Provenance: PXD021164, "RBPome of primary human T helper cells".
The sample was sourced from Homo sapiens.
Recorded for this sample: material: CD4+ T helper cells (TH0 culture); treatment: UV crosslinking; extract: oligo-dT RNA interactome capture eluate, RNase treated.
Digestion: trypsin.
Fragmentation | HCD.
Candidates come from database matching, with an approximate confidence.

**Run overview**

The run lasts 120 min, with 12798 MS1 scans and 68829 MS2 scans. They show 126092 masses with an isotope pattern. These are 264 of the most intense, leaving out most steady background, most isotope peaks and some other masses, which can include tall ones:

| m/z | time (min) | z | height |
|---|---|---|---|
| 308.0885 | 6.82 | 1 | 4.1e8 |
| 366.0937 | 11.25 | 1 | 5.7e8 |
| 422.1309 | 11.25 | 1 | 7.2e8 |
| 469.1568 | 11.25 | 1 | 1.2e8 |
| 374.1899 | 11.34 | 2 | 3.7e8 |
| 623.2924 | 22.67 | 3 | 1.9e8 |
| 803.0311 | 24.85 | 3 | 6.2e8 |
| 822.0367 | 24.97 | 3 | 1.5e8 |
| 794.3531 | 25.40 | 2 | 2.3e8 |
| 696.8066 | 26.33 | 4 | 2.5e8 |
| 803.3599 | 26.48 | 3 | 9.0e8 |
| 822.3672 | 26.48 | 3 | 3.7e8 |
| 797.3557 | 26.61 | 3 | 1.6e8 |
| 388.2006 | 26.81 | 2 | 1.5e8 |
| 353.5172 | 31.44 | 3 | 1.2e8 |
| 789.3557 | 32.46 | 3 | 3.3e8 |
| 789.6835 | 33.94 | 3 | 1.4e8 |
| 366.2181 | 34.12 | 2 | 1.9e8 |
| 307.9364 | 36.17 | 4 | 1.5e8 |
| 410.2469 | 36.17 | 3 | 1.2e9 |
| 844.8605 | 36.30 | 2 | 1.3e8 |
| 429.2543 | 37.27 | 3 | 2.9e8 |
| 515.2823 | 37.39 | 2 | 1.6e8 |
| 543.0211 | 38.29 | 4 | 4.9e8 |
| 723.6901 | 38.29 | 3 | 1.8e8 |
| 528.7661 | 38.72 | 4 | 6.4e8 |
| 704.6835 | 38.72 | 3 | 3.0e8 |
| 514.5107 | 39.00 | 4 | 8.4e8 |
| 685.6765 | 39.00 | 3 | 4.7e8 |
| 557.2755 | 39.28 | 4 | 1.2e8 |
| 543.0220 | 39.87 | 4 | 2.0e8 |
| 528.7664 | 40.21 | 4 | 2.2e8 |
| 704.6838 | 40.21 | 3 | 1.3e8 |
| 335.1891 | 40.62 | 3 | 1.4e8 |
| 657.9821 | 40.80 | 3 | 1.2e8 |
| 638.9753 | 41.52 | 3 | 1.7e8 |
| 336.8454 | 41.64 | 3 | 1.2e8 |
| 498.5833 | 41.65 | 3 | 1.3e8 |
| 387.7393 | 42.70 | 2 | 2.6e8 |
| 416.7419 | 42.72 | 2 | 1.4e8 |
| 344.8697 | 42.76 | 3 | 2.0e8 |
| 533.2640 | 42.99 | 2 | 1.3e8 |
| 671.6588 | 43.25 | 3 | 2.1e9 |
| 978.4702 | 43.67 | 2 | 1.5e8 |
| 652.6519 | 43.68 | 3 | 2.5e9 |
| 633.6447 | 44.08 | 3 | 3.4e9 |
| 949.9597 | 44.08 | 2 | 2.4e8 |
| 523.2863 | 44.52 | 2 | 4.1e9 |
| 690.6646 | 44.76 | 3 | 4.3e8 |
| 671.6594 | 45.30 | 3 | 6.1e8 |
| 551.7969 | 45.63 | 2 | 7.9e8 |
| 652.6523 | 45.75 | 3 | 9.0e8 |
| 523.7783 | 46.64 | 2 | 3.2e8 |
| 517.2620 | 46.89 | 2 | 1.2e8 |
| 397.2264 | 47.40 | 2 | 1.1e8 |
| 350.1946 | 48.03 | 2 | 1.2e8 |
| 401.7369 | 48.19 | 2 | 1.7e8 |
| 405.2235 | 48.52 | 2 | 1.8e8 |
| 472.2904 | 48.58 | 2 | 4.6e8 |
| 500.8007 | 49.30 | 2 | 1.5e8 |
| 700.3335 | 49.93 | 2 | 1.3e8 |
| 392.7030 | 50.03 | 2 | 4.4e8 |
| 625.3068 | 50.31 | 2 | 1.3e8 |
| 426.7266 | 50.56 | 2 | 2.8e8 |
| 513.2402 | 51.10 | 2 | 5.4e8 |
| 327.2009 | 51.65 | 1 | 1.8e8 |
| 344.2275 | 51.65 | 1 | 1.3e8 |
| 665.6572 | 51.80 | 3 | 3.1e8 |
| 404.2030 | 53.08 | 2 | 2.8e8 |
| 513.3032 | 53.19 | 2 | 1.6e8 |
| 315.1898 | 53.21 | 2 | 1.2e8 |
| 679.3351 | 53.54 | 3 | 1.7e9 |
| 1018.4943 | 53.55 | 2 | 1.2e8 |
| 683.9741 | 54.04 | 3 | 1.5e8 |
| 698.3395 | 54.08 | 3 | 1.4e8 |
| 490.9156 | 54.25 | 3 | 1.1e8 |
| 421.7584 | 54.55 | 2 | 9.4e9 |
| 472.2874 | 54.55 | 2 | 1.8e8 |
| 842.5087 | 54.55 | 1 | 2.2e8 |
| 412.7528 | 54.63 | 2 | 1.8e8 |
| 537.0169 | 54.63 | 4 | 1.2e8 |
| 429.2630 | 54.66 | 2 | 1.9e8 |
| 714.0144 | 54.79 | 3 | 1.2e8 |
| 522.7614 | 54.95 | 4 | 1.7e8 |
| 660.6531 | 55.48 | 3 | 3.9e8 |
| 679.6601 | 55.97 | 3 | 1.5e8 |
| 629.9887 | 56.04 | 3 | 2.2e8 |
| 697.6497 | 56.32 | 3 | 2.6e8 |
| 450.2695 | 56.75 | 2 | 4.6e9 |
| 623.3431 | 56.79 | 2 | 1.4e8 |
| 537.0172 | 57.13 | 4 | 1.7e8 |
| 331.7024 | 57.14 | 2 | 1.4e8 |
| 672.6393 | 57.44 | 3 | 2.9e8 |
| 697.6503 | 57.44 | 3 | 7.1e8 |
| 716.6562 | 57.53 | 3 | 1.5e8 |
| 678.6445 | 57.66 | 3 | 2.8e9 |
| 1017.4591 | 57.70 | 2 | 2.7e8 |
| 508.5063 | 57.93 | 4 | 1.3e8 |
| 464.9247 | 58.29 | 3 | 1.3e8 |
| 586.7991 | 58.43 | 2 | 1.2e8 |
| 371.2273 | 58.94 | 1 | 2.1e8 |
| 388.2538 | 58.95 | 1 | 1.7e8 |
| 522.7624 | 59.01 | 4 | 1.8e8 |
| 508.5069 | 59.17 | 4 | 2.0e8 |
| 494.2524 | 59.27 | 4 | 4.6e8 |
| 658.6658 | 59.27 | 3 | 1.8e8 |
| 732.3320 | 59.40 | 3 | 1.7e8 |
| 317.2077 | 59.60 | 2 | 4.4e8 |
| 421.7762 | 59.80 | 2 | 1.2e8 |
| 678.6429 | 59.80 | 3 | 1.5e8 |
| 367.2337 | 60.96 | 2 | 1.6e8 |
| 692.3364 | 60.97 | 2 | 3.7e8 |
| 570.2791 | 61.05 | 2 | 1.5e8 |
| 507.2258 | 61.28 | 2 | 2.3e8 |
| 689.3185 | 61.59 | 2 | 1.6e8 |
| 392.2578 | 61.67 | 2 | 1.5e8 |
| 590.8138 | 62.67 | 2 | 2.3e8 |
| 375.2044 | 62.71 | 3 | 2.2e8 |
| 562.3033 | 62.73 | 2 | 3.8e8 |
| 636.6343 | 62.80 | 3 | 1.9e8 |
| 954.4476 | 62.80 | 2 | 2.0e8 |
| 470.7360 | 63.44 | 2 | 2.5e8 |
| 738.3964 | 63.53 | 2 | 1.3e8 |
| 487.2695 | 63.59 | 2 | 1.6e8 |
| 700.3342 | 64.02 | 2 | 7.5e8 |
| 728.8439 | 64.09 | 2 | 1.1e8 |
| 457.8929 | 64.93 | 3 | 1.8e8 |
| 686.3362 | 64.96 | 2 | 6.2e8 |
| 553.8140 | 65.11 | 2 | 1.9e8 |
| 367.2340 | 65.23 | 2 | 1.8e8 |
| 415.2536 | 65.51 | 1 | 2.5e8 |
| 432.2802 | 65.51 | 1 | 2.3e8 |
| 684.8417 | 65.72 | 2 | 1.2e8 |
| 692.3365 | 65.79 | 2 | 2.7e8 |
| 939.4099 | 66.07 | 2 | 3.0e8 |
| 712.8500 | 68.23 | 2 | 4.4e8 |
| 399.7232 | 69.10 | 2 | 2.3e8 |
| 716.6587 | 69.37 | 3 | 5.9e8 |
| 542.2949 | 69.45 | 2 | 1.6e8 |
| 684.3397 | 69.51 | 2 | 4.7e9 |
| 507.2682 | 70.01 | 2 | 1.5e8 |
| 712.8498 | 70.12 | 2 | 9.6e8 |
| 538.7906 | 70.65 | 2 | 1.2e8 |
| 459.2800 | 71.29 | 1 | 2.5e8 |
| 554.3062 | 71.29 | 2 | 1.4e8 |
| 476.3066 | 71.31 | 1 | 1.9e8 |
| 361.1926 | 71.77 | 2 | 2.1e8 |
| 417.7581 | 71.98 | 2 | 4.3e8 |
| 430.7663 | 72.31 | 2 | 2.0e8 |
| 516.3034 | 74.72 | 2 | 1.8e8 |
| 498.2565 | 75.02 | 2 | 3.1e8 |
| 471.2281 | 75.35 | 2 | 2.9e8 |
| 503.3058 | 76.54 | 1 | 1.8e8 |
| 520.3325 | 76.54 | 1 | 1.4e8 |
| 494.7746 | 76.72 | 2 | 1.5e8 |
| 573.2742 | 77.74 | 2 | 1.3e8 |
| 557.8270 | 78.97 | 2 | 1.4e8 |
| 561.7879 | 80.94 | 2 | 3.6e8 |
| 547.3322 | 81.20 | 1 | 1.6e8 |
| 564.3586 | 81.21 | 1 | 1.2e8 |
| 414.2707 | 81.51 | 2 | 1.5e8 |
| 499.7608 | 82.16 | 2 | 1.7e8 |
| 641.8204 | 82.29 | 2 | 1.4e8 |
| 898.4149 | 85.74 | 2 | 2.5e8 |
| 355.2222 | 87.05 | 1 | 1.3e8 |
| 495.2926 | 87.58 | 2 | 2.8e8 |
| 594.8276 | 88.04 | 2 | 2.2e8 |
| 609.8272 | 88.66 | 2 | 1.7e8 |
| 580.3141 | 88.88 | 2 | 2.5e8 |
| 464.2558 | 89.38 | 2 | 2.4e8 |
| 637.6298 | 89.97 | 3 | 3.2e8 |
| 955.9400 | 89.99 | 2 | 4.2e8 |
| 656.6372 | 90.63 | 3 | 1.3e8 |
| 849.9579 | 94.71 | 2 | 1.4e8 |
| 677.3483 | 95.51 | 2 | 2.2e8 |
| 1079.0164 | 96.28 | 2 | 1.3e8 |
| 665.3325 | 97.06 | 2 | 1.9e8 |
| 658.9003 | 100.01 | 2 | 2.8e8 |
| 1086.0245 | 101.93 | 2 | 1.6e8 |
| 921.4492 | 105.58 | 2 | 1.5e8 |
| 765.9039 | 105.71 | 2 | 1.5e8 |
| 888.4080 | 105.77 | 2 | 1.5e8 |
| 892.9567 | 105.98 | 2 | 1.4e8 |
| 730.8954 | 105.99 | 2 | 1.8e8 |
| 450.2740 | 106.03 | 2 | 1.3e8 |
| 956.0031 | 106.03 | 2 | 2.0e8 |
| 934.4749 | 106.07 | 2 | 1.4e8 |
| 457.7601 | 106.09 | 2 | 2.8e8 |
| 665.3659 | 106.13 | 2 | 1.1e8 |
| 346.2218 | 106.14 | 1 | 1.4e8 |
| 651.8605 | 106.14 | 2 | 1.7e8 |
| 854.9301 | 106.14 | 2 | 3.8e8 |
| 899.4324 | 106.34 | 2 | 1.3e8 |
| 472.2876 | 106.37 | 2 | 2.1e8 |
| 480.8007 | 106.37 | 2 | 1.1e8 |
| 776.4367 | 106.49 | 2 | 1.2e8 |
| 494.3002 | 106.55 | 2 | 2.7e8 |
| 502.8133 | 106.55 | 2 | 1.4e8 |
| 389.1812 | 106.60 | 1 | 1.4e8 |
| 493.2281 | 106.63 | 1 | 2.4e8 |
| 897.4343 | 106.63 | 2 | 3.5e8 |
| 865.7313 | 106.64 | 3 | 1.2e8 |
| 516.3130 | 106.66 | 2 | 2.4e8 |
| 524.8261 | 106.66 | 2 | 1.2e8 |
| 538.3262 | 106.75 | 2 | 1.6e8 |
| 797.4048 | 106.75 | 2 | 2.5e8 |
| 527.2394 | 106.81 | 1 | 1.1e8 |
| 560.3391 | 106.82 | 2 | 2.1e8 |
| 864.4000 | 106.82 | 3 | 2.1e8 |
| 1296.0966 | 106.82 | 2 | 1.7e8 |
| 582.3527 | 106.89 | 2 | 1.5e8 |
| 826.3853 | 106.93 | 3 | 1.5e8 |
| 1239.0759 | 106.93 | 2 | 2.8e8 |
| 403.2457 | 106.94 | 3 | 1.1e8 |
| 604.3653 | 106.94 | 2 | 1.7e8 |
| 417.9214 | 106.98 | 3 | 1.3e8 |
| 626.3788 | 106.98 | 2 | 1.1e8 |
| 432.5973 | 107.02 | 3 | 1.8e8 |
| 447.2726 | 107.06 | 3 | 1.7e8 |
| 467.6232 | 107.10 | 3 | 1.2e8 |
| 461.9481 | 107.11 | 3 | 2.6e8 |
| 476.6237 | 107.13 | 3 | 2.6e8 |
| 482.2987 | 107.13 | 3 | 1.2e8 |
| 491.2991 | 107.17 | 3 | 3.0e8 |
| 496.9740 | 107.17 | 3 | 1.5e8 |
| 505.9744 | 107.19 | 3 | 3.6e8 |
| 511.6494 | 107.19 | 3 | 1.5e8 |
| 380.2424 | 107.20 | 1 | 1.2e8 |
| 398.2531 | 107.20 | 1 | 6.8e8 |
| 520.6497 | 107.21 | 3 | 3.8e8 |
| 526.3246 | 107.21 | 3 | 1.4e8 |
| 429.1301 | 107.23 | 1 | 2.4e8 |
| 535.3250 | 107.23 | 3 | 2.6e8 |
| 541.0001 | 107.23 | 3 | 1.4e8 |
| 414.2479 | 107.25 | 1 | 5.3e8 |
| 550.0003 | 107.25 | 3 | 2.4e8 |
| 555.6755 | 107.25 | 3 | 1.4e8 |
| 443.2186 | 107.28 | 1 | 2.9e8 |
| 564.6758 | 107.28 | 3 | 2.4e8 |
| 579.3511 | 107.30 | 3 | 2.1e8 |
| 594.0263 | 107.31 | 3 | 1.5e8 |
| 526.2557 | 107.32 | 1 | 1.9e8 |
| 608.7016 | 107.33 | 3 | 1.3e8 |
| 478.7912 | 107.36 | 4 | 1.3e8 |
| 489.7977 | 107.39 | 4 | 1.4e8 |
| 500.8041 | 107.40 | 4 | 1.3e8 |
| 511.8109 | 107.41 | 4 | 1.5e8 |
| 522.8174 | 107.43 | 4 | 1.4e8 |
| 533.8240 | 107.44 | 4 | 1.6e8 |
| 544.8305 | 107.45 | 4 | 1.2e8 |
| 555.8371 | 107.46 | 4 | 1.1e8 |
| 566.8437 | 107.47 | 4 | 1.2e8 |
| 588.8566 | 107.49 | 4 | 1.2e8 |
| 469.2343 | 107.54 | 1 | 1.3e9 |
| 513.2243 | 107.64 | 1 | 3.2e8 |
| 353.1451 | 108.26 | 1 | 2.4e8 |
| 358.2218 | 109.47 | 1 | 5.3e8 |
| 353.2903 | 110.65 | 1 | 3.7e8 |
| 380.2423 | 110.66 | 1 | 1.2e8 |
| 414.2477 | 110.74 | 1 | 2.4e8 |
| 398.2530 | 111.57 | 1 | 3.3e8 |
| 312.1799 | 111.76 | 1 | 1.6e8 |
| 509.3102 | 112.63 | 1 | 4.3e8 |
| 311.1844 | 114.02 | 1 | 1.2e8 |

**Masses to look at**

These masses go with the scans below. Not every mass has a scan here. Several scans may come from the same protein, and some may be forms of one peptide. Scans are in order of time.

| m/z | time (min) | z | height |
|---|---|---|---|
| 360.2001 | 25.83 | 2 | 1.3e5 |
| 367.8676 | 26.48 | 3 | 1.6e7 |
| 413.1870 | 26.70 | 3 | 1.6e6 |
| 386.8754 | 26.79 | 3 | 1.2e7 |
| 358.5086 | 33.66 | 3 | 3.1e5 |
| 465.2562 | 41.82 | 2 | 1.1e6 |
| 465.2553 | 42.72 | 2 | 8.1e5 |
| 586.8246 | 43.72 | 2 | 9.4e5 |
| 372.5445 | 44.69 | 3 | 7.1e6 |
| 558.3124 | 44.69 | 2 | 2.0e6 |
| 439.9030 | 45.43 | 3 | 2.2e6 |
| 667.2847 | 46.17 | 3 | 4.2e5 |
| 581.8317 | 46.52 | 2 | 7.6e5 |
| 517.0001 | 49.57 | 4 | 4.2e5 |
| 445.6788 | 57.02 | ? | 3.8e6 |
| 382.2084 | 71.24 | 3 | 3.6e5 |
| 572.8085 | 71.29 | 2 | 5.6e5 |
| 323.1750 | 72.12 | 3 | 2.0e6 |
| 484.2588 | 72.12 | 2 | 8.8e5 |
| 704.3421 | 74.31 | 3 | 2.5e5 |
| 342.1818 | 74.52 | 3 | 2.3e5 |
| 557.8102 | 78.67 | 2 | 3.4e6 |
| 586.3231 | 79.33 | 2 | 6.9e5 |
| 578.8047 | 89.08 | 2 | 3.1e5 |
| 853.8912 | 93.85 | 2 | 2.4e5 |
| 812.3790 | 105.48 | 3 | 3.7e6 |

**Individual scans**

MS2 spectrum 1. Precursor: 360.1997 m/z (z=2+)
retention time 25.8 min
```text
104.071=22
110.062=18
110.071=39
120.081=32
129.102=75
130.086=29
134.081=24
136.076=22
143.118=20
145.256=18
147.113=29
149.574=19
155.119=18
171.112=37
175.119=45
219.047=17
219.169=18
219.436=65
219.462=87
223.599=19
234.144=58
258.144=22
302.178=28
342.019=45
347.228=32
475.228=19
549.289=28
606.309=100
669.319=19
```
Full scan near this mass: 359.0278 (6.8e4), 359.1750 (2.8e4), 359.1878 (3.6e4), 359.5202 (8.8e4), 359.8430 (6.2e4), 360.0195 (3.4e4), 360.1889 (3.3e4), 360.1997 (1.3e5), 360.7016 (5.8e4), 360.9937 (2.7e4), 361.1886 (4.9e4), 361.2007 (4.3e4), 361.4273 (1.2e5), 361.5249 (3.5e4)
Peaks accounted for: [(147.113, "y1 +K"), (234.144, "y2 +S"), (347.228, "y3 +I"), (549.289, "y5 +SD"), (606.309, "y6 +G"), (171.112, "b2 +LG"), (258.144, "b3 +S"), (129.102, "y1-H2O"), (130.086, "y1-NH3"), (143.118, "a2")]
Top candidate: LGSDISK (99%)

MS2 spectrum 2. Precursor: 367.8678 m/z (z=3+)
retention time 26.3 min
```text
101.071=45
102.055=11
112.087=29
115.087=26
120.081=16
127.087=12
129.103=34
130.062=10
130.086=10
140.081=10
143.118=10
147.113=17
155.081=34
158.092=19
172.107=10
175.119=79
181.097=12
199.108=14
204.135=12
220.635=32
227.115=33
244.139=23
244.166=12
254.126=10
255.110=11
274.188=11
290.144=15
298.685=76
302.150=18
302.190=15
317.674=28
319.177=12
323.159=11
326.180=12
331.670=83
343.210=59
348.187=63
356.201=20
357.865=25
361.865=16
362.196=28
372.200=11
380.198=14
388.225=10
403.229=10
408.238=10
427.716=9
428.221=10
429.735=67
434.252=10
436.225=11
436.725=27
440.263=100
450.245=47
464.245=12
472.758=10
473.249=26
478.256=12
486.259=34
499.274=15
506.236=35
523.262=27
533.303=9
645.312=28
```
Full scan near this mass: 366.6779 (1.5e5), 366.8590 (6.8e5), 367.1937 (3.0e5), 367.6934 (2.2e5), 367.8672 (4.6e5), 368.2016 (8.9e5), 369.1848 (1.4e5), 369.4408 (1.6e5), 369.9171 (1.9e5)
Peaks accounted for: [(175.119, "y1 +R"), (343.210, "y3 +PA"), (172.107, "y3²⁺"), (440.263, "y4 +P"), (220.635, "y4²⁺"), (298.685, "y5²⁺ +R"), (356.201, "y6²⁺ +D"), (429.735, "y7²⁺ +F"), (244.139, "b2 +SR"), (506.236, "b4 +FD"), (331.670, "b5²⁺ +R"), (380.198, "b6²⁺ +P"), (464.245, "b8²⁺ +PA"), (158.092, "y1-NH3"), (326.180, "y3-NH3"), (499.274, "y8-NH3²⁺"), (227.115, "b2-NH3"), (645.312, "b5-NH3"), (323.159, "b5-NH3²⁺"), (361.865, "precursor-H2O³⁺"), (362.196, "precursor-NH3³⁺"), (112.087, "immonium R-NH3"), (120.081, "immonium F")]
Top candidate: SRFDRPPAR (99%)

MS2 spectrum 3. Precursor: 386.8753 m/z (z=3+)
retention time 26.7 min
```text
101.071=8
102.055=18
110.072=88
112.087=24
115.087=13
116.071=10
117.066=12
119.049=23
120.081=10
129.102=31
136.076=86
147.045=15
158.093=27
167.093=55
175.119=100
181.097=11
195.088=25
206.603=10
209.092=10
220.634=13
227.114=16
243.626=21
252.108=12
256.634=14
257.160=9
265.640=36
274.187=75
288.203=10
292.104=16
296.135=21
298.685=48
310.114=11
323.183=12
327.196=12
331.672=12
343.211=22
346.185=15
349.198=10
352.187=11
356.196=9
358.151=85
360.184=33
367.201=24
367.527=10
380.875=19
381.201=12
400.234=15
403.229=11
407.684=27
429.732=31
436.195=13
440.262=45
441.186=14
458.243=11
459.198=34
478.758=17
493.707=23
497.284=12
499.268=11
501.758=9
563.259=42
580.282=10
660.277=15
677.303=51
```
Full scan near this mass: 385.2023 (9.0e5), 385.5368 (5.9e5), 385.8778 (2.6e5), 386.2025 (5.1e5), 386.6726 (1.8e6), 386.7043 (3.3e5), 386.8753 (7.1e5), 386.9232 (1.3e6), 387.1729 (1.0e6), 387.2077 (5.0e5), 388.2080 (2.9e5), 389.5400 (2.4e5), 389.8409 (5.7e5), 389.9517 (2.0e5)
Peaks accounted for: [(175.119, "y1 +R"), (343.211, "y3 +PA"), (440.262, "y4 +P"), (220.634, "y4²⁺"), (298.685, "y5²⁺ +R"), (458.243, "y7²⁺ +FD(cam)"), (563.259, "b4"), (360.184, "b5²⁺ +R"), (158.093, "y1-NH3"), (227.114, "b2-NH3"), (380.875, "precursor-H2O³⁺"), (381.201, "precursor-NH3³⁺"), (112.087, "immonium R-NH3"), (120.081, "immonium F")]
Top candidate: SRFD(cam)RPPAR (45%); else (cam)-SRFDRPPAR (15%)

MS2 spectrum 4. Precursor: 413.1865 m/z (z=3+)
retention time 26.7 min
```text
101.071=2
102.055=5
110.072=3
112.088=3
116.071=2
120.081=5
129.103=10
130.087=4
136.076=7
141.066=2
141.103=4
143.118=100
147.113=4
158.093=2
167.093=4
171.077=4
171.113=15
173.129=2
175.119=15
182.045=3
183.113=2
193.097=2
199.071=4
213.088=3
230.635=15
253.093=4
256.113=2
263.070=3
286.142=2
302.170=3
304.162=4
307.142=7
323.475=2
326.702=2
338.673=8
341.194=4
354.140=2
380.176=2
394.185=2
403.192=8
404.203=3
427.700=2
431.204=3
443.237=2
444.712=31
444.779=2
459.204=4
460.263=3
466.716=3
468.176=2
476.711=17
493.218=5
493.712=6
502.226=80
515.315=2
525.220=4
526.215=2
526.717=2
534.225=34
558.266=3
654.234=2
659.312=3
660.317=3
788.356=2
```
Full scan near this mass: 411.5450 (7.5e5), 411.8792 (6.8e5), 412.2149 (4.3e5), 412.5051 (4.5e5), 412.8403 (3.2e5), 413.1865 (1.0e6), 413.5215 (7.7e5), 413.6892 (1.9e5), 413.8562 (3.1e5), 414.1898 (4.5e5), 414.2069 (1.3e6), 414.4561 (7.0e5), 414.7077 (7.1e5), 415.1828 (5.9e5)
Peaks accounted for: [(175.119, "y1 +R"), (304.162, "y2 +E"), (460.263, "y3 +R"), (230.635, "y3²⁺"), (338.673, "y5²⁺ +TD"), (403.192, "y6²⁺ +E"), (476.711, "y7²⁺ +M(ox)"), (534.225, "y8²⁺ +D"), (171.113, "b2 +GL"), (286.142, "b3 +D"), (158.093, "y1-NH3"), (443.237, "y3-NH3"), (558.266, "y4-NH3"), (659.312, "y5-NH3"), (788.356, "y6-NH3"), (394.185, "y6-H2O²⁺"), (444.712, "y7-CH4SO²⁺"), (502.226, "y8-CH4SO²⁺"), (525.220, "y8-H2O²⁺"), (143.118, "a2"), (263.070, "int. DM(ox)"), (102.055, "immonium E"), (112.088, "immonium R-NH3")]
Top candidate: GLDM(ox)ETDRER (99%)

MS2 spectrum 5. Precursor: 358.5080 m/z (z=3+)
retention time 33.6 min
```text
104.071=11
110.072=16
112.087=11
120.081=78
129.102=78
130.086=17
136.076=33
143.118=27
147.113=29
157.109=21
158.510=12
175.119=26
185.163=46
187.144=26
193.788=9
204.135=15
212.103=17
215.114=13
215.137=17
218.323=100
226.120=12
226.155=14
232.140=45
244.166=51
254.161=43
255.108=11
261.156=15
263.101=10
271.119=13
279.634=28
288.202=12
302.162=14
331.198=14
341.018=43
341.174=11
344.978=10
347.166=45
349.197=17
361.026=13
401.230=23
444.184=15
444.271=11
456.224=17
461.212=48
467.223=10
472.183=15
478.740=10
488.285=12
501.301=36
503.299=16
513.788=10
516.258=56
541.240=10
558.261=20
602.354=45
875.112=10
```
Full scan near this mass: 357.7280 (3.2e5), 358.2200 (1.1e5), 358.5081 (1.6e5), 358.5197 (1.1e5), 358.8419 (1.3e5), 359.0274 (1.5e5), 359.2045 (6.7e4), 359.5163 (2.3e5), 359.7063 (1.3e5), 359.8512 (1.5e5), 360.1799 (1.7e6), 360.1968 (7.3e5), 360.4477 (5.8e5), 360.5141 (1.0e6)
Peaks accounted for: [(175.119, "y1 +R"), (347.166, "y2 +D(cam)"), (461.212, "y3 +N"), (558.261, "y4 +P"), (279.634, "y4²⁺"), (254.161, "b2 +RP"), (401.230, "b3 +F"), (516.258, "b4 +D"), (157.109, "y1-H2O"), (444.184, "y3-NH3"), (541.240, "y4-NH3"), (271.119, "y4-NH3²⁺"), (112.087, "immonium R-NH3"), (120.081, "immonium F")]
Top candidate: RPFDPND(cam)R (40%)

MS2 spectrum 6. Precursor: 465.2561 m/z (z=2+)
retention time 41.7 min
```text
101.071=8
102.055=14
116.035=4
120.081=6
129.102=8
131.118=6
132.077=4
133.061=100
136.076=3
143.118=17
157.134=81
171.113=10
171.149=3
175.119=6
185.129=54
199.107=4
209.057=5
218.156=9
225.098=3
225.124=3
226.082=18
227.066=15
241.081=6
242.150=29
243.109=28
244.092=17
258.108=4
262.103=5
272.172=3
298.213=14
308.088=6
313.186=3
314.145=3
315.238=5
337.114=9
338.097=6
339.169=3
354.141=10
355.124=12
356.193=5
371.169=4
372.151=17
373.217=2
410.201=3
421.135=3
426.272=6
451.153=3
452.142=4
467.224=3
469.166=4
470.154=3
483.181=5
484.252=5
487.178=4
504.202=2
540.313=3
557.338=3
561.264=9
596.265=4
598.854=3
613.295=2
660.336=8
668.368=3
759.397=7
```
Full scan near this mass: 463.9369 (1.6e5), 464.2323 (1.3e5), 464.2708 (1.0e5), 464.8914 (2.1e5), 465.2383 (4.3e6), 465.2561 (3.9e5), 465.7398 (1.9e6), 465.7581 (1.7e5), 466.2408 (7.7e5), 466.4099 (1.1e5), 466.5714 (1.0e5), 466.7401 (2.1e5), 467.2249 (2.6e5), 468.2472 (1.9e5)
Peaks accounted for: [(175.119, "y1 +R"), (561.264, "y4 +VD(cam)D"), (660.336, "y5 +V"), (759.397, "y6 +V"), (171.113, "b2 +AV"), (143.118, "a2")]
Top candidate: AVVVVD(cam)DR (20%); else AVVVVDD(cam)R (20%)

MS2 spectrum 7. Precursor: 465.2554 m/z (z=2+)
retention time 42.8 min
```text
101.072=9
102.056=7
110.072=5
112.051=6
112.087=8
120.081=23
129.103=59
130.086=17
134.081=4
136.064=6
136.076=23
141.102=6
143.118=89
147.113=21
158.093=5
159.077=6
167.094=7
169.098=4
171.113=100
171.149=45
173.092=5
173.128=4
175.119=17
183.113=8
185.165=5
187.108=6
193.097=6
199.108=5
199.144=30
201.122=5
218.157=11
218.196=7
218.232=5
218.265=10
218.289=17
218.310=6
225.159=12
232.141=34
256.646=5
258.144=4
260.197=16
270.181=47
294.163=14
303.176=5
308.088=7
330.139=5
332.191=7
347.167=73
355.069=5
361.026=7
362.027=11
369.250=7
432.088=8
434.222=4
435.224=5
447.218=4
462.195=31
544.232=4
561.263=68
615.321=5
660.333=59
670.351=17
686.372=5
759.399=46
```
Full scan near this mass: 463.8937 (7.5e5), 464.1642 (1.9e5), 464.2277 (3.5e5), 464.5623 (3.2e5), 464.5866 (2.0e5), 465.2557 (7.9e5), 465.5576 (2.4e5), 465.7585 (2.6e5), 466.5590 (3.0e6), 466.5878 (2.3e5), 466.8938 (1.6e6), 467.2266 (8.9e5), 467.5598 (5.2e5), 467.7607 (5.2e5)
Peaks accounted for: [(175.119, "y1 +R"), (347.167, "y2 +D(cam)"), (462.195, "y3 +D"), (561.263, "y4 +V"), (660.333, "y5 +V"), (759.399, "y6 +V"), (171.113, "b2 +AV"), (270.181, "b3 +V"), (369.250, "b4 +V"), (158.093, "y1-NH3"), (330.139, "y2-NH3"), (544.232, "y4-NH3"), (143.118, "a2"), (171.149, "int. VV-CO"), (199.144, "int. VV"), (112.087, "immonium R-NH3")]
Top candidate: AVVVVDD(cam)R (75%)

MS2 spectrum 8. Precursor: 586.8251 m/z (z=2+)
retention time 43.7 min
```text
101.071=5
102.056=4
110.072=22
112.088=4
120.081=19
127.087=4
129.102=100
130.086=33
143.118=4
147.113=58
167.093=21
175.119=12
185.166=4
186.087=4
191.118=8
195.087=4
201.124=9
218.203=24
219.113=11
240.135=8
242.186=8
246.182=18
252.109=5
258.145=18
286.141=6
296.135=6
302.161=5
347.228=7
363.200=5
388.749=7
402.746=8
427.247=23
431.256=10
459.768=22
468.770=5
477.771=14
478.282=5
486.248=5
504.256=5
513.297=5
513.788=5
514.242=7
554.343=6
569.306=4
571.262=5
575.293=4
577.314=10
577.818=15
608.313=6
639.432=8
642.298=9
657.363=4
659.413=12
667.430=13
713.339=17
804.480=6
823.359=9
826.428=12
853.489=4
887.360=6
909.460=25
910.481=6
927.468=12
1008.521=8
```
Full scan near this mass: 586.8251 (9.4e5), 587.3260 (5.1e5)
Peaks accounted for: [(147.113, "y1 +K"), (246.182, "y2 +V"), (347.228, "y3 +T"), (659.413, "y7"), (853.489, "y8 +H(cam)"), (427.247, "y8²⁺"), (477.771, "y9²⁺ +T"), (513.297, "y10²⁺ +A"), (219.113, "b2 +FA"), (514.242, "b4 +TH(cam)"), (571.262, "b5 +G"), (642.298, "b6 +A"), (713.339, "b7 +A"), (826.428, "b8 +L"), (927.468, "b9 +T"), (129.102, "y1-H2O"), (130.086, "y1-NH3"), (468.770, "y9-H2O²⁺"), (909.460, "b9-H2O"), (1008.521, "b10-H2O"), (191.118, "a2"), (486.248, "a4"), (577.818, "precursor-H2O²⁺"), (201.124, "int. TV"), (252.109, "int. H(cam)G"), (296.135, "int. TH(cam)"), (110.072, "immonium H"), (120.081, "immonium F")]
Top candidate: FATH(cam)GAALTVK (90%)

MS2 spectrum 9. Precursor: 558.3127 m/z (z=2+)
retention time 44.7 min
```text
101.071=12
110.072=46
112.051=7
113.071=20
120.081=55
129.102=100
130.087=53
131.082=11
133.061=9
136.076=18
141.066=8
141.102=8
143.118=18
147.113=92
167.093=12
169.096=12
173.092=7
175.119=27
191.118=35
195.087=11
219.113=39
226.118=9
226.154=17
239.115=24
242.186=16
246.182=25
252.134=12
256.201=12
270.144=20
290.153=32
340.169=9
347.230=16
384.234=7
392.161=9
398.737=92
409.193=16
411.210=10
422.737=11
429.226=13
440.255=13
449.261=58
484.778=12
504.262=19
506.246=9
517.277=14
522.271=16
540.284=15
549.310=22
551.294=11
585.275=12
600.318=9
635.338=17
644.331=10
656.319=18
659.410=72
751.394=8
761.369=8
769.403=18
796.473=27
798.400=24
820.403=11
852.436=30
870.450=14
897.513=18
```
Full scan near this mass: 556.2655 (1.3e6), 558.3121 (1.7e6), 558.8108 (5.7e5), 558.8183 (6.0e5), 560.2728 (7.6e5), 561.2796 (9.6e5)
Compared with scan 8, the neutral mass is about 57.02 Da lighter. Recurring here: scan 8's b2, y1, y2, y3 and y7. Shifted by that mass: that scan's b6 to 585.275, b7 to 656.319, b8 to 769.403, b9 to 870.450, y8 to 796.473.
Peaks accounted for: [(147.113, "y1 +K"), (246.182, "y2 +V"), (347.230, "y3 +T"), (659.410, "y7"), (796.473, "y8 +H"), (398.737, "y8²⁺"), (897.513, "y9 +T"), (449.261, "y9²⁺"), (484.778, "y10²⁺ +A"), (219.113, "b2 +FA"), (585.275, "b6"), (656.319, "b7 +A"), (769.403, "b8 +L"), (870.450, "b9 +T"), (129.102, "y1-H2O"), (130.087, "y1-NH3"), (440.255, "y9-H2O²⁺"), (751.394, "b8-H2O"), (852.436, "b9-H2O"), (191.118, "a2"), (549.310, "precursor-H2O²⁺"), (167.093, "int. HG-CO"), (173.092, "int. AT"), (195.087, "int. HG"), (239.115, "int. TH"), (110.072, "immonium H"), (120.081, "immonium F")]
Top candidate: FATHGAALTVK (99%)

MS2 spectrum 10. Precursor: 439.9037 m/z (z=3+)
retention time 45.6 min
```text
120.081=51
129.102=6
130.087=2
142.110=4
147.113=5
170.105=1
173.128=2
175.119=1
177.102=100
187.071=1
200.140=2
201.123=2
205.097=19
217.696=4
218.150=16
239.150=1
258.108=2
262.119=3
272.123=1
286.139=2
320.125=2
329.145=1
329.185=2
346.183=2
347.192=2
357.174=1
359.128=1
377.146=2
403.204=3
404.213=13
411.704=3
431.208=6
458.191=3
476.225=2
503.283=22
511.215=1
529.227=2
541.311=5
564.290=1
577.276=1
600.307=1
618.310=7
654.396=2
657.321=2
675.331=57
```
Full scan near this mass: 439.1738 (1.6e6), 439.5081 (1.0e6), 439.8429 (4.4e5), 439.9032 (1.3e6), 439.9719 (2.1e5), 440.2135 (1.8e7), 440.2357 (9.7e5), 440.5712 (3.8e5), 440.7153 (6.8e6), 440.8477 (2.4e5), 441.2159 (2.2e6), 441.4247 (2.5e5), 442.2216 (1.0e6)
Peaks accounted for: [(175.119, "y1 +R"), (476.225, "y4 +GM(ox)P"), (577.276, "y5 +T"), (541.311, "b4"), (654.396, "b5 +L"), (600.307, "y6-CH4SO"), (239.150, "b2-NH3"), (120.081, "b2-NH3²⁺")]
Top candidate: VRVE(cam)LSTGM(ox)PR (35%)

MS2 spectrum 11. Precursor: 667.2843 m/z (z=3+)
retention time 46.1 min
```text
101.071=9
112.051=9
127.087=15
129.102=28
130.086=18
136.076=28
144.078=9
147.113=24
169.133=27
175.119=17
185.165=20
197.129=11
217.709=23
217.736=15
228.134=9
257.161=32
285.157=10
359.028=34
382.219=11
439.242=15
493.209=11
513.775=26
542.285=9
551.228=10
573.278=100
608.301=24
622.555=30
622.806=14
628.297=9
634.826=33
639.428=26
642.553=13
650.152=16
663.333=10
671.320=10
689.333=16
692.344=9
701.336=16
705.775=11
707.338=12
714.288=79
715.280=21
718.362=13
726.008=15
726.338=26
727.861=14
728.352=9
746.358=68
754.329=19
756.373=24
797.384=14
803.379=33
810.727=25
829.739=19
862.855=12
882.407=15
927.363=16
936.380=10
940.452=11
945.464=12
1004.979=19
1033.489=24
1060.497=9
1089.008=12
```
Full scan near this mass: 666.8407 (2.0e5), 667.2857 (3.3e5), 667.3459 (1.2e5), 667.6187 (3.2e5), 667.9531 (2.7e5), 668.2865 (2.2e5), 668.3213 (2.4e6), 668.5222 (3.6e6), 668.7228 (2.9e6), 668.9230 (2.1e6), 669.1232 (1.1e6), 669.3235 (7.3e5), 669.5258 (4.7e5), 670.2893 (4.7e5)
Peaks accounted for: [(147.113, "y1 +K"), (493.209, "y4 +C(cam)GE"), (551.228, "y8²⁺"), (714.288, "y11²⁺ +PND"), (573.278, "b4"), (754.329, "b11²⁺"), (862.855, "b13²⁺ +C(cam)G"), (927.363, "b14²⁺ +E"), (129.102, "y1-H2O"), (130.086, "y1-NH3"), (705.775, "y11-NH3²⁺"), (136.076, "immonium Y")]
Top candidate: (cam)-RPFDPNDRC(cam)YEC(cam)GEK (20%); else RPFD(cam)PNDRC(cam)YEC(cam)GEK (15%)

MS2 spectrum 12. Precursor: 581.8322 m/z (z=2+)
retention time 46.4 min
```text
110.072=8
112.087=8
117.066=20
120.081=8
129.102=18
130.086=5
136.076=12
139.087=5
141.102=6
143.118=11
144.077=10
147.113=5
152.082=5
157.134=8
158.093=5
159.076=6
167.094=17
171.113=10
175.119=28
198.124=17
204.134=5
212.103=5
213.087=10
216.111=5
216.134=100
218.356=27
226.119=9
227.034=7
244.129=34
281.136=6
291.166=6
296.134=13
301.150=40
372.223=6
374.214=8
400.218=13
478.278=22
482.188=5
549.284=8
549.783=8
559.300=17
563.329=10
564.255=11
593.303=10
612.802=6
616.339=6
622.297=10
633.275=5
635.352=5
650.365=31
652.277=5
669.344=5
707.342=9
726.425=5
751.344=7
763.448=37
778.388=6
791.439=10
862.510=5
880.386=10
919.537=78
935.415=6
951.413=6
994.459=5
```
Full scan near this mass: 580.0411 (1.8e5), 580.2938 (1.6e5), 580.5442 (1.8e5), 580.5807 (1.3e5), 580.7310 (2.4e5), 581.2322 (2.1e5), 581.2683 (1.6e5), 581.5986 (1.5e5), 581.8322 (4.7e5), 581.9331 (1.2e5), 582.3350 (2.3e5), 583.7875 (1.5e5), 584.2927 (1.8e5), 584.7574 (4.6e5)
Peaks accounted for: [(147.113, "y1 +K"), (563.329, "y4 +PYR"), (650.365, "y5 +S"), (763.448, "y6 +I"), (862.510, "y7 +V"), (919.537, "y8 +G"), (244.129, "b2 +(cam)-SV"), (301.150, "b3 +G"), (400.218, "b4 +V"), (129.102, "y1-H2O"), (130.086, "y1-NH3"), (226.119, "b2-H2O"), (117.066, "a1"), (216.134, "a2"), (372.223, "a4"), (112.087, "immonium R-NH3"), (136.076, "immonium Y")]
Top candidate: (cam)-SVGVISPYRK (70%)

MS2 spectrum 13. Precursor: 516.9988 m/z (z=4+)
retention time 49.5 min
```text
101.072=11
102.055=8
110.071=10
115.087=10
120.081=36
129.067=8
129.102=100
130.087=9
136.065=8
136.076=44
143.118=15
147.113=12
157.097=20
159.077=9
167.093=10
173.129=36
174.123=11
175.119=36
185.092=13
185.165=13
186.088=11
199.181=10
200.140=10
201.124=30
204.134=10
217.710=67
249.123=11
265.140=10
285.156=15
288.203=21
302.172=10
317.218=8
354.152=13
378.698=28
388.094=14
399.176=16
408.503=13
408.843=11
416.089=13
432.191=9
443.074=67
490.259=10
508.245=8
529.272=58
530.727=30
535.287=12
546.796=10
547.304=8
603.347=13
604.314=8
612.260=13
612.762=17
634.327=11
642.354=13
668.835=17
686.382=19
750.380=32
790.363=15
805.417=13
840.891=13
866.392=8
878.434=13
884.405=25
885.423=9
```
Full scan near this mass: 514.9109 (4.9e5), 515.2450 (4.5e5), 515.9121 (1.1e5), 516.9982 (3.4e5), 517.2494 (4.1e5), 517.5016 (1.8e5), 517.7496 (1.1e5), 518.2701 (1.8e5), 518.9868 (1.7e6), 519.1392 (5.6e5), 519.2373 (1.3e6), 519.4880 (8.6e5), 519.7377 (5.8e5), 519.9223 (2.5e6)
Peaks accounted for: [(175.119, "y1 +R"), (529.272, "y4 +PQE"), (265.140, "y4²⁺"), (642.354, "y5 +L"), (805.417, "y6 +Y"), (790.363, "y13²⁺"), (840.891, "y14²⁺ +T"), (884.405, "y15²⁺ +S"), (201.124, "b2 +LS"), (173.129, "a2"), (101.072, "immonium Q"), (102.055, "immonium E"), (110.071, "immonium H"), (136.076, "immonium Y")]
Top candidate: LSPSTSGPHSH(cam)DYLPQER (15%); else LSPSTSGPH(cam)SHDYLPQER (15%); else LSPSTSGPHSHD(cam)YLPQER (5%)

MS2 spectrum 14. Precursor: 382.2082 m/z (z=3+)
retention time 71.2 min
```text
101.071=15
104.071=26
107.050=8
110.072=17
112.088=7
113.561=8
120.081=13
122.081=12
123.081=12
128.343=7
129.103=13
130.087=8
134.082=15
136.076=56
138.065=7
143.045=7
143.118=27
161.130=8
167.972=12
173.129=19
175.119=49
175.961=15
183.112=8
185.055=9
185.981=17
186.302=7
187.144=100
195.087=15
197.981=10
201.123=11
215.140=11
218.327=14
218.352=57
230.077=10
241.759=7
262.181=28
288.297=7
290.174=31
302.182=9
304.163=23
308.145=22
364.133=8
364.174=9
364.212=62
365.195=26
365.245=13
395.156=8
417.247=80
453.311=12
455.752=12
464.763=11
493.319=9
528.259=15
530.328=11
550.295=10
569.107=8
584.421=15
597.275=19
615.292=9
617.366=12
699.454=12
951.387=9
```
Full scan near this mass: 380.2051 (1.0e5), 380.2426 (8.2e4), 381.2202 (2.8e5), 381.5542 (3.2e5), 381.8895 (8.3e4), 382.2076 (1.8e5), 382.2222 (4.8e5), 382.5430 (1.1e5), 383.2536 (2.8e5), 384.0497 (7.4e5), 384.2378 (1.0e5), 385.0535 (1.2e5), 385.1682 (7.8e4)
Peaks accounted for: [(175.119, "y1 +R"), (304.163, "y2 +E"), (417.247, "y3 +L"), (530.328, "y4 +L"), (617.366, "y5 +S"), (195.087, "b2 +HG"), (365.195, "b4 +LG"), (528.259, "b5 +Y"), (615.292, "b6 +S"), (308.145, "b6²⁺"), (597.275, "b6-H2O"), (110.072, "immonium H"), (112.088, "immonium R-NH3"), (136.076, "immonium Y")]
Top candidate: HGLGYSLLER (99%)

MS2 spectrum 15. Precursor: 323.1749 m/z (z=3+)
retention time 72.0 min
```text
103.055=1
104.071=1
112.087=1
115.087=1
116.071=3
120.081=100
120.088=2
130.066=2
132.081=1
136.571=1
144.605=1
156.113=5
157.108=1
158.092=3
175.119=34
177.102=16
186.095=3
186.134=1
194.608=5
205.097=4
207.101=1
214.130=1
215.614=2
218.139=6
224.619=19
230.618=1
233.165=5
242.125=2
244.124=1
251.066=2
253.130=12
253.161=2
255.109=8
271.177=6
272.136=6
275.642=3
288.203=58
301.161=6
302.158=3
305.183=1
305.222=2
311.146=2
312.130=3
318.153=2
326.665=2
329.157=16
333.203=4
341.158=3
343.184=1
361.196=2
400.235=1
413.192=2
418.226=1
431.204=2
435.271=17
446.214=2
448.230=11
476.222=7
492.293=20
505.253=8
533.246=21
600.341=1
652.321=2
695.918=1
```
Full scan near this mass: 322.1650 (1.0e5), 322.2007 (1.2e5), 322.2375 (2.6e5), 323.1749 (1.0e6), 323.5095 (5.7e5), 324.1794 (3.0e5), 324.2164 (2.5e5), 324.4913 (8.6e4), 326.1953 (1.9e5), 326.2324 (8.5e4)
Peaks accounted for: [(175.119, "y1 +R"), (288.203, "y2 +I"), (144.605, "y2²⁺"), (435.271, "y3 +F"), (218.139, "y3²⁺"), (492.293, "y4 +G"), (272.136, "b2 +DR"), (136.571, "b2²⁺"), (329.157, "b3 +G"), (476.222, "b4 +F"), (533.246, "b5 +G"), (157.108, "y1-H2O"), (158.092, "y1-NH3"), (271.177, "y2-NH3"), (255.109, "b2-NH3"), (311.146, "b3-H2O"), (312.130, "b3-NH3"), (301.161, "a3"), (448.230, "a4"), (505.253, "a5"), (177.102, "int. GF-CO"), (186.134, "int. RG-CO"), (205.097, "int. GF"), (214.130, "int. RG"), (361.196, "int. RGF"), (112.087, "immonium R-NH3"), (120.081, "immonium F")]
Top candidate: DRGFGFIR (99%)

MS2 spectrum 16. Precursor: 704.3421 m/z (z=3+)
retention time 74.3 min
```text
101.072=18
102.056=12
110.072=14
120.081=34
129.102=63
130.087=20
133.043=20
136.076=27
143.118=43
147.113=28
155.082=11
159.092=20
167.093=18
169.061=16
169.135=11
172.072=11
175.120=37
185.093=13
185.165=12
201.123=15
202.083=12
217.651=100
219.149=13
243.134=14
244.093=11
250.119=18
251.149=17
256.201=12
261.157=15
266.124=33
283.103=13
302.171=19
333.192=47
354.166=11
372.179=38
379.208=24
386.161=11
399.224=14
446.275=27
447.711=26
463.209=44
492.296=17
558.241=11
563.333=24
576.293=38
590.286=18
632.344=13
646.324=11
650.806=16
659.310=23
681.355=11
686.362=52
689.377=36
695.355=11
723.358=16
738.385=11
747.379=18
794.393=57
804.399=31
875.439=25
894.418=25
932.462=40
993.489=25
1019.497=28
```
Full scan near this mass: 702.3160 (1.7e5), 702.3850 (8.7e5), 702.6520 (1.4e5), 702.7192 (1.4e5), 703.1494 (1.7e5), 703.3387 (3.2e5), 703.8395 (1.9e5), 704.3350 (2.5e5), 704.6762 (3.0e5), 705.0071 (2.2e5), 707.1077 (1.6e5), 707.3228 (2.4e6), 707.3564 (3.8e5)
Peaks accounted for: [(175.120, "y1 +R"), (463.209, "y3 +C(cam)Q"), (576.293, "y4 +L"), (689.377, "y5 +L"), (804.399, "y6 +D"), (875.439, "y7 +A"), (932.462, "y8 +G"), (1019.497, "y9 +S"), (659.310, "y12²⁺ +PSN"), (266.124, "b2 +AH(cam)"), (379.208, "b3 +I"), (492.296, "b4 +L"), (563.333, "b5 +A"), (723.358, "b6 +C(cam)"), (794.393, "b7 +A"), (590.286, "b11²⁺"), (650.806, "y12-NH3²⁺"), (244.093, "int. GAD"), (101.072, "immonium Q"), (110.072, "immonium H"), (133.043, "immonium C(cam)")]
Top candidate: AH(cam)ILAC(cam)APSNSGADLLC(cam)QR (55%); else (cam)-AHILAC(cam)APSNSGADLLC(cam)QR (20%)

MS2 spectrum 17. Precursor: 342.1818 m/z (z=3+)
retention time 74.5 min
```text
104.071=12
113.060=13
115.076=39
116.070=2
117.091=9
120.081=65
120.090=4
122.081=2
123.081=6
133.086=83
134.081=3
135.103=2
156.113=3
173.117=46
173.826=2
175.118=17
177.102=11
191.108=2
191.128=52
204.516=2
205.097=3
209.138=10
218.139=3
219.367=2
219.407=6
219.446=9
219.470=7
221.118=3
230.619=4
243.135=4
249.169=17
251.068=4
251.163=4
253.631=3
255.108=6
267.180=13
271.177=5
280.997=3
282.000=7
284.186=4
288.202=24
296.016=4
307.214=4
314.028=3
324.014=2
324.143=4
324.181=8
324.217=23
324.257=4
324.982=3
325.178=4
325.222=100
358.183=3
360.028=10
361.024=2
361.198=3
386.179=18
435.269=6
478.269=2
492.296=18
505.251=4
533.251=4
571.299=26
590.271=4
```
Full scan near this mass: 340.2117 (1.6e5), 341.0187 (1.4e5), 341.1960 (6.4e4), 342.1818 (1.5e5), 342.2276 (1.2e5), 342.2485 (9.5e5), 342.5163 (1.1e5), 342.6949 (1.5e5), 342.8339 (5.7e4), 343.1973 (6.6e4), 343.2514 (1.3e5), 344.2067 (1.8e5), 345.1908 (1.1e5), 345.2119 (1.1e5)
Peaks accounted for: [(175.118, "y1 +R"), (288.202, "y2 +I"), (435.269, "y3 +F"), (218.139, "y3²⁺"), (492.296, "y4 +G"), (386.179, "b3 +D(cam)RG"), (533.251, "b4 +F"), (590.271, "b5 +G"), (271.177, "y2-NH3"), (358.183, "a3"), (505.251, "a4"), (361.198, "int. RGF"), (120.081, "immonium F")]
Top candidate: D(cam)RGFGFIR (30%)

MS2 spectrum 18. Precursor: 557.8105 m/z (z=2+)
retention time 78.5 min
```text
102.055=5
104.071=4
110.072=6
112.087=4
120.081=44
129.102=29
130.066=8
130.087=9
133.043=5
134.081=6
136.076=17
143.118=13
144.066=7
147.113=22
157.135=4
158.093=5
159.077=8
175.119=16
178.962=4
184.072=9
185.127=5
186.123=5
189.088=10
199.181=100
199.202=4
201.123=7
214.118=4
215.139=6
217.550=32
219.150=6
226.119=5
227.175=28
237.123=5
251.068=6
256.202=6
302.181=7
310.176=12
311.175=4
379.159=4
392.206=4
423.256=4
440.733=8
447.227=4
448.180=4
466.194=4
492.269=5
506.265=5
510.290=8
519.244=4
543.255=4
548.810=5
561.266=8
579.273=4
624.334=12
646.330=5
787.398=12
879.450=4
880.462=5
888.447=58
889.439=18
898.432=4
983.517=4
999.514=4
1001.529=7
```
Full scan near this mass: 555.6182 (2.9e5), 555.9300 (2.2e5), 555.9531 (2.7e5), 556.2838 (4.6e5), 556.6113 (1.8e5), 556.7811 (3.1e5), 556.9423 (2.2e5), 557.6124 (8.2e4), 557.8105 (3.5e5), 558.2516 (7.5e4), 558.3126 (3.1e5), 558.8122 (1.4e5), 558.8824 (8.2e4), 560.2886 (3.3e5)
Peaks accounted for: [(147.113, "y1 +K"), (310.176, "y2 +Y"), (423.256, "y3 +L"), (510.290, "y4 +S"), (624.334, "y5 +N"), (787.398, "y6 +Y"), (888.447, "y7 +T"), (1001.529, "y8 +L"), (227.175, "b2 +LL"), (129.102, "y1-H2O"), (130.087, "y1-NH3"), (983.517, "y8-H2O"), (199.181, "a2"), (548.810, "precursor-H2O²⁺"), (201.123, "int. SL"), (215.139, "int. LT"), (379.159, "int. TYN"), (466.194, "int. TYNS"), (136.076, "immonium Y")]
Top candidate: LLTYNSLYK (99%)

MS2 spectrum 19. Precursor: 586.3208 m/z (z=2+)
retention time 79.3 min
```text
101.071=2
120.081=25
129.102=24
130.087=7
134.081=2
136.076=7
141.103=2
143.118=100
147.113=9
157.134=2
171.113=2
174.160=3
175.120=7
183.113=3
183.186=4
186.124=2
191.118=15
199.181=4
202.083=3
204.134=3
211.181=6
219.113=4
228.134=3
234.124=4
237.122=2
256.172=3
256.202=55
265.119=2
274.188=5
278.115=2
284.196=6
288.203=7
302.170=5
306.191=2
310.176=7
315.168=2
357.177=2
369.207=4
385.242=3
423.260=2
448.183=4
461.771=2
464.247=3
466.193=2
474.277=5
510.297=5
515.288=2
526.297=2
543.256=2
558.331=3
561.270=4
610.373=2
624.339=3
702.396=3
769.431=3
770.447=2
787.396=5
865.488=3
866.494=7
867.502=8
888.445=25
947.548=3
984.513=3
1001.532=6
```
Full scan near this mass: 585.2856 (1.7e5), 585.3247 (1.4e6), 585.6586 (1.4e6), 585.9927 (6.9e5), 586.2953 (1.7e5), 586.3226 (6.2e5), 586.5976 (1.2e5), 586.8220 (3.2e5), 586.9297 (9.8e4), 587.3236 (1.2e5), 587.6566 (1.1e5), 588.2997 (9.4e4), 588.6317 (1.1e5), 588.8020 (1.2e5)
Relative to scan 18, this peptide measures about 57.02 Da heavier. The peaks in common include scan 18's y1, y2, y3, y4, y5, y6, y7 and y8. Moved by the same mass: scan 18's b2 to 284.196.
Peaks accounted for: [(147.113, "y1 +K"), (310.176, "y2 +Y"), (423.260, "y3 +L"), (510.297, "y4 +S"), (624.339, "y5 +N"), (787.396, "y6 +Y"), (888.445, "y7 +T"), (1001.532, "y8 +L"), (171.113, "b1 +(cam)-L"), (284.196, "b2 +L"), (385.242, "b3 +T"), (129.102, "y1-H2O"), (130.087, "y1-NH3"), (984.513, "y8-NH3"), (143.118, "a1"), (256.202, "a2"), (202.083, "int. NS"), (237.122, "int. TY-CO"), (265.119, "int. TY"), (278.115, "int. YN"), (315.168, "int. NSL"), (466.193, "int. TYNS"), (136.076, "immonium Y")]
Top candidate: (cam)-LLTYNSLYK (90%)

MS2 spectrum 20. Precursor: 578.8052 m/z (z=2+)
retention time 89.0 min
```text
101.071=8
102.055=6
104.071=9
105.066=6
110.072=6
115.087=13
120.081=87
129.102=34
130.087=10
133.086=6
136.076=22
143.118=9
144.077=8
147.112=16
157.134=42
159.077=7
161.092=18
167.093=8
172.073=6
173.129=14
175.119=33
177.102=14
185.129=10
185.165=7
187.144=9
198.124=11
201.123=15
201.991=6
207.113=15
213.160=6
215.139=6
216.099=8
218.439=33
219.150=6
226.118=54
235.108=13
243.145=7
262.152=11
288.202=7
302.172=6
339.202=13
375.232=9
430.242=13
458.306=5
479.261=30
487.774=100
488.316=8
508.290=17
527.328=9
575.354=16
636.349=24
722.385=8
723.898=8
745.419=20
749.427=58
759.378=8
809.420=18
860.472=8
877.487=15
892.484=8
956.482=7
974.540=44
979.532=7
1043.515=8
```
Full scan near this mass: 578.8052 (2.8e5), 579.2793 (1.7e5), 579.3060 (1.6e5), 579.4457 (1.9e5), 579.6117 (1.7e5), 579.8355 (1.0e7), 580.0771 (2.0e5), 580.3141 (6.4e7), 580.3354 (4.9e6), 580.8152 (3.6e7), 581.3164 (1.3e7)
Peaks accounted for: [(175.119, "y1 +R"), (262.152, "y2 +S"), (375.232, "y3 +L"), (488.316, "y4 +L"), (575.354, "y5 +S"), (722.385, "y6 +M(ox)"), (809.420, "y7 +S"), (956.482, "y8 +F"), (1043.515, "y9 +S"), (201.123, "b2 +LS"), (745.419, "y7-CH4SO"), (892.484, "y8-CH4SO"), (173.129, "a2"), (120.081, "immonium F")]
Top candidate: LSFSM(ox)SLLSR (99%)

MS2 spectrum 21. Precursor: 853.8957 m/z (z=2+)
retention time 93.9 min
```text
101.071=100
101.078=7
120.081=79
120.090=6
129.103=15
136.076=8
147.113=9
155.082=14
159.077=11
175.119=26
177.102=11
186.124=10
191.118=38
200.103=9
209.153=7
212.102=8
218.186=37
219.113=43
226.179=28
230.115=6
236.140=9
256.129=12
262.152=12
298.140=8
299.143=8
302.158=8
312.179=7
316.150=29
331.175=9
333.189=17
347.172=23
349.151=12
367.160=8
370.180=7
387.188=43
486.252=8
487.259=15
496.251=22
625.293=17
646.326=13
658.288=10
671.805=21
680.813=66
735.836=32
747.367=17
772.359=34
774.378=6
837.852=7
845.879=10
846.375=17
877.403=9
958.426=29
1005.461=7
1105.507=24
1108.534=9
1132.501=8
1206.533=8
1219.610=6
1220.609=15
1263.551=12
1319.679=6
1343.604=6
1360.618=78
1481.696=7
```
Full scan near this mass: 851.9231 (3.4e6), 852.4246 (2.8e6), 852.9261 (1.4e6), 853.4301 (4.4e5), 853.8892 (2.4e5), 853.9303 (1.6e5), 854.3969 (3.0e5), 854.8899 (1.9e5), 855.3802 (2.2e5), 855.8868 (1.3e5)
Peaks accounted for: [(175.119, "y1 +R"), (262.152, "y2 +S"), (333.189, "y3 +A"), (496.251, "y4 +Y"), (625.293, "y5 +E"), (772.359, "y6 +F"), (958.426, "y7 +E(cam)"), (1105.507, "y8 +F"), (1206.533, "y9 +T"), (1263.551, "y10 +G"), (1360.618, "y11 +P"), (680.813, "y11²⁺"), (219.113, "b2 +FA"), (347.172, "b3 +Q"), (1343.604, "y11-NH3"), (671.805, "y11-H2O²⁺"), (735.836, "y12-H2O²⁺"), (191.118, "a2"), (155.082, "int. PG"), (159.077, "int. GT"), (200.103, "int. AQ"), (256.129, "int. PGT"), (101.071, "immonium Q"), (120.081, "immonium F"), (136.076, "immonium Y")]
Top candidate: FAQPGTFE(cam)FEYASR (90%)

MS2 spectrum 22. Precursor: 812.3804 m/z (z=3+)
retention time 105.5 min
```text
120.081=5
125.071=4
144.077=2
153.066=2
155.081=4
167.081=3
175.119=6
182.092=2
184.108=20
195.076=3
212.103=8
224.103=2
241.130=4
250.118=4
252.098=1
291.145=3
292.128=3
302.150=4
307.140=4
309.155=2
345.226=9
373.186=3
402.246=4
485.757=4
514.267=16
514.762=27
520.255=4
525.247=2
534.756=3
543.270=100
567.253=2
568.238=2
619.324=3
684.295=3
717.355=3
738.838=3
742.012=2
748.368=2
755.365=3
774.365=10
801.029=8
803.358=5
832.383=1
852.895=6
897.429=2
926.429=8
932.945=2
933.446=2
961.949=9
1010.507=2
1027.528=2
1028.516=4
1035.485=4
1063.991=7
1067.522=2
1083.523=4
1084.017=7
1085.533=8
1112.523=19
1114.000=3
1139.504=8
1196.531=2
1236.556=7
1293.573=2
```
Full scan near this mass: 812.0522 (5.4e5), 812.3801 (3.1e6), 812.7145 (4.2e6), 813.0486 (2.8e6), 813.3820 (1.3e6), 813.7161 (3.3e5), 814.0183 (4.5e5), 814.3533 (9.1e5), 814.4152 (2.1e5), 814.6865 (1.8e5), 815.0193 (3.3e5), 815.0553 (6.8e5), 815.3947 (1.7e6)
Peaks accounted for: [(175.119, "y1 +R"), (345.226, "y3 +AV"), (717.355, "y6 +AE(cam)D"), (832.383, "y7 +D"), (1085.533, "y9 +PR"), (543.270, "y9²⁺"), (738.838, "y12²⁺ +FED"), (803.358, "y13²⁺ +E"), (852.895, "y14²⁺ +V"), (926.429, "y15²⁺ +F"), (961.949, "y16²⁺ +A"), (1035.485, "y17²⁺ +F"), (1063.991, "y18²⁺ +G"), (1112.523, "y19²⁺ +P"), (742.012, "y19³⁺"), (774.365, "y20³⁺ +P"), (212.103, "b2 +NP"), (309.155, "b3 +P"), (1067.522, "y9-H2O"), (534.756, "y9-NH3²⁺"), (195.076, "b2-NH3"), (291.145, "b3-H2O"), (292.128, "b3-NH3"), (567.253, "b6-NH3"), (184.108, "a2"), (155.081, "int. PG"), (302.150, "int. PGF"), (373.186, "int. PGFA"), (520.255, "int. PGFAF"), (619.324, "int. PGFAFV"), (120.081, "immonium F")]
Top candidate: NPPGFAFVEFEDPRDAE(cam)DAVR (35%); else NPPGFAFVEFEDPRDAED(cam)AVR (30%)

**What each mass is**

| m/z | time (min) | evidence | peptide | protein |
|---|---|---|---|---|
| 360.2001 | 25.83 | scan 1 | LGSDISK | MOV10 |
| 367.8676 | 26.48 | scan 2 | SRFDRPPAR | SRSF7 |
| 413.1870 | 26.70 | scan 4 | GLDM(ox)ETDRER | MOV10 |
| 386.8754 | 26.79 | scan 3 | SRFD(cam)RPPAR (only a guess) | SRSF7, if the peptide is right |
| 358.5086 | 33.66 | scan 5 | RPFDPND(cam)R (only a guess) | SRSF7, if the peptide is right |
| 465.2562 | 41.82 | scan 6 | AVVVVD(cam)DR (only a guess) | PSPC1, if the peptide is right |
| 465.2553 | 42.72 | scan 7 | AVVVVDD(cam)R (uncertain) | PSPC1, if the peptide is right |
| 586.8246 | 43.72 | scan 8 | FATH(cam)GAALTVK | PSPC1 |
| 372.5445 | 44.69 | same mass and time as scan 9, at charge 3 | FATHGAALTVK | PSPC1 |
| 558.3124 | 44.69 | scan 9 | FATHGAALTVK | PSPC1 |
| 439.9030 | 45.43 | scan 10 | VRVE(cam)LSTGM(ox)PR (only a guess) | SRSF7, if the peptide is right |
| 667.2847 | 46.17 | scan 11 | (cam)-RPFDPNDRC(cam)YEC(cam)GEK (only a guess) | SRSF7, if the peptide is right |
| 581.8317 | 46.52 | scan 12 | (cam)-SVGVISPYRK (uncertain) | MOV10, if the peptide is right |
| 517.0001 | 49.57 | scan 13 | LSPSTSGPHSH(cam)DYLPQER (only a guess) | MOV10, if the peptide is right |
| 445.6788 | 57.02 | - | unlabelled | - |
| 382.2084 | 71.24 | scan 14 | HGLGYSLLER | MOV10 |
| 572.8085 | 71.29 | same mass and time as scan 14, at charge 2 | HGLGYSLLER | MOV10 |
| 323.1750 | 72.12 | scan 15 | DRGFGFIR | PSPC1 |
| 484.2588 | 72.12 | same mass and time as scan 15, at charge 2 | DRGFGFIR | PSPC1 |
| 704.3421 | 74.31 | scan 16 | AH(cam)ILAC(cam)APSNSGADLLC(cam)QR (uncertain) | MOV10, if the peptide is right |
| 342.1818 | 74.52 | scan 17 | D(cam)RGFGFIR (only a guess) | PSPC1, if the peptide is right |
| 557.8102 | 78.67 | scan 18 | LLTYNSLYK | MOV10 |
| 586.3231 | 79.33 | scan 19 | (cam)-LLTYNSLYK | MOV10 |
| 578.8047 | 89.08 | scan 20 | LSFSM(ox)SLLSR | MOV10 |
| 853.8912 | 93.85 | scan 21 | FAQPGTFE(cam)FEYASR | PSPC1 |
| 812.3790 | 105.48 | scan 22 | NPPGFAFVEFEDPRDAE(cam)DAVR (only a guess) | SRSF7, if the peptide is right |

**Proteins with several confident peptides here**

- Scans 1, 4, 14, 18, 19 and 20: 5 peptides of Helicase MOV-10 (MOV10, Q9HCE1). These scans cover residues 25-34, 95-101, 427-436 and 696-714 of its 1003 residues. Scans 12, 13 and 16 may belong here too.
- Scans 8, 9, 15 and 21: 3 peptides of Paraspeckle component 1 (PSPC1, Q8WXF1). These scans cover residues 116-123, 151-161 and 265-278 of its 523 residues. Scans 6, 7 and 17 may belong here too.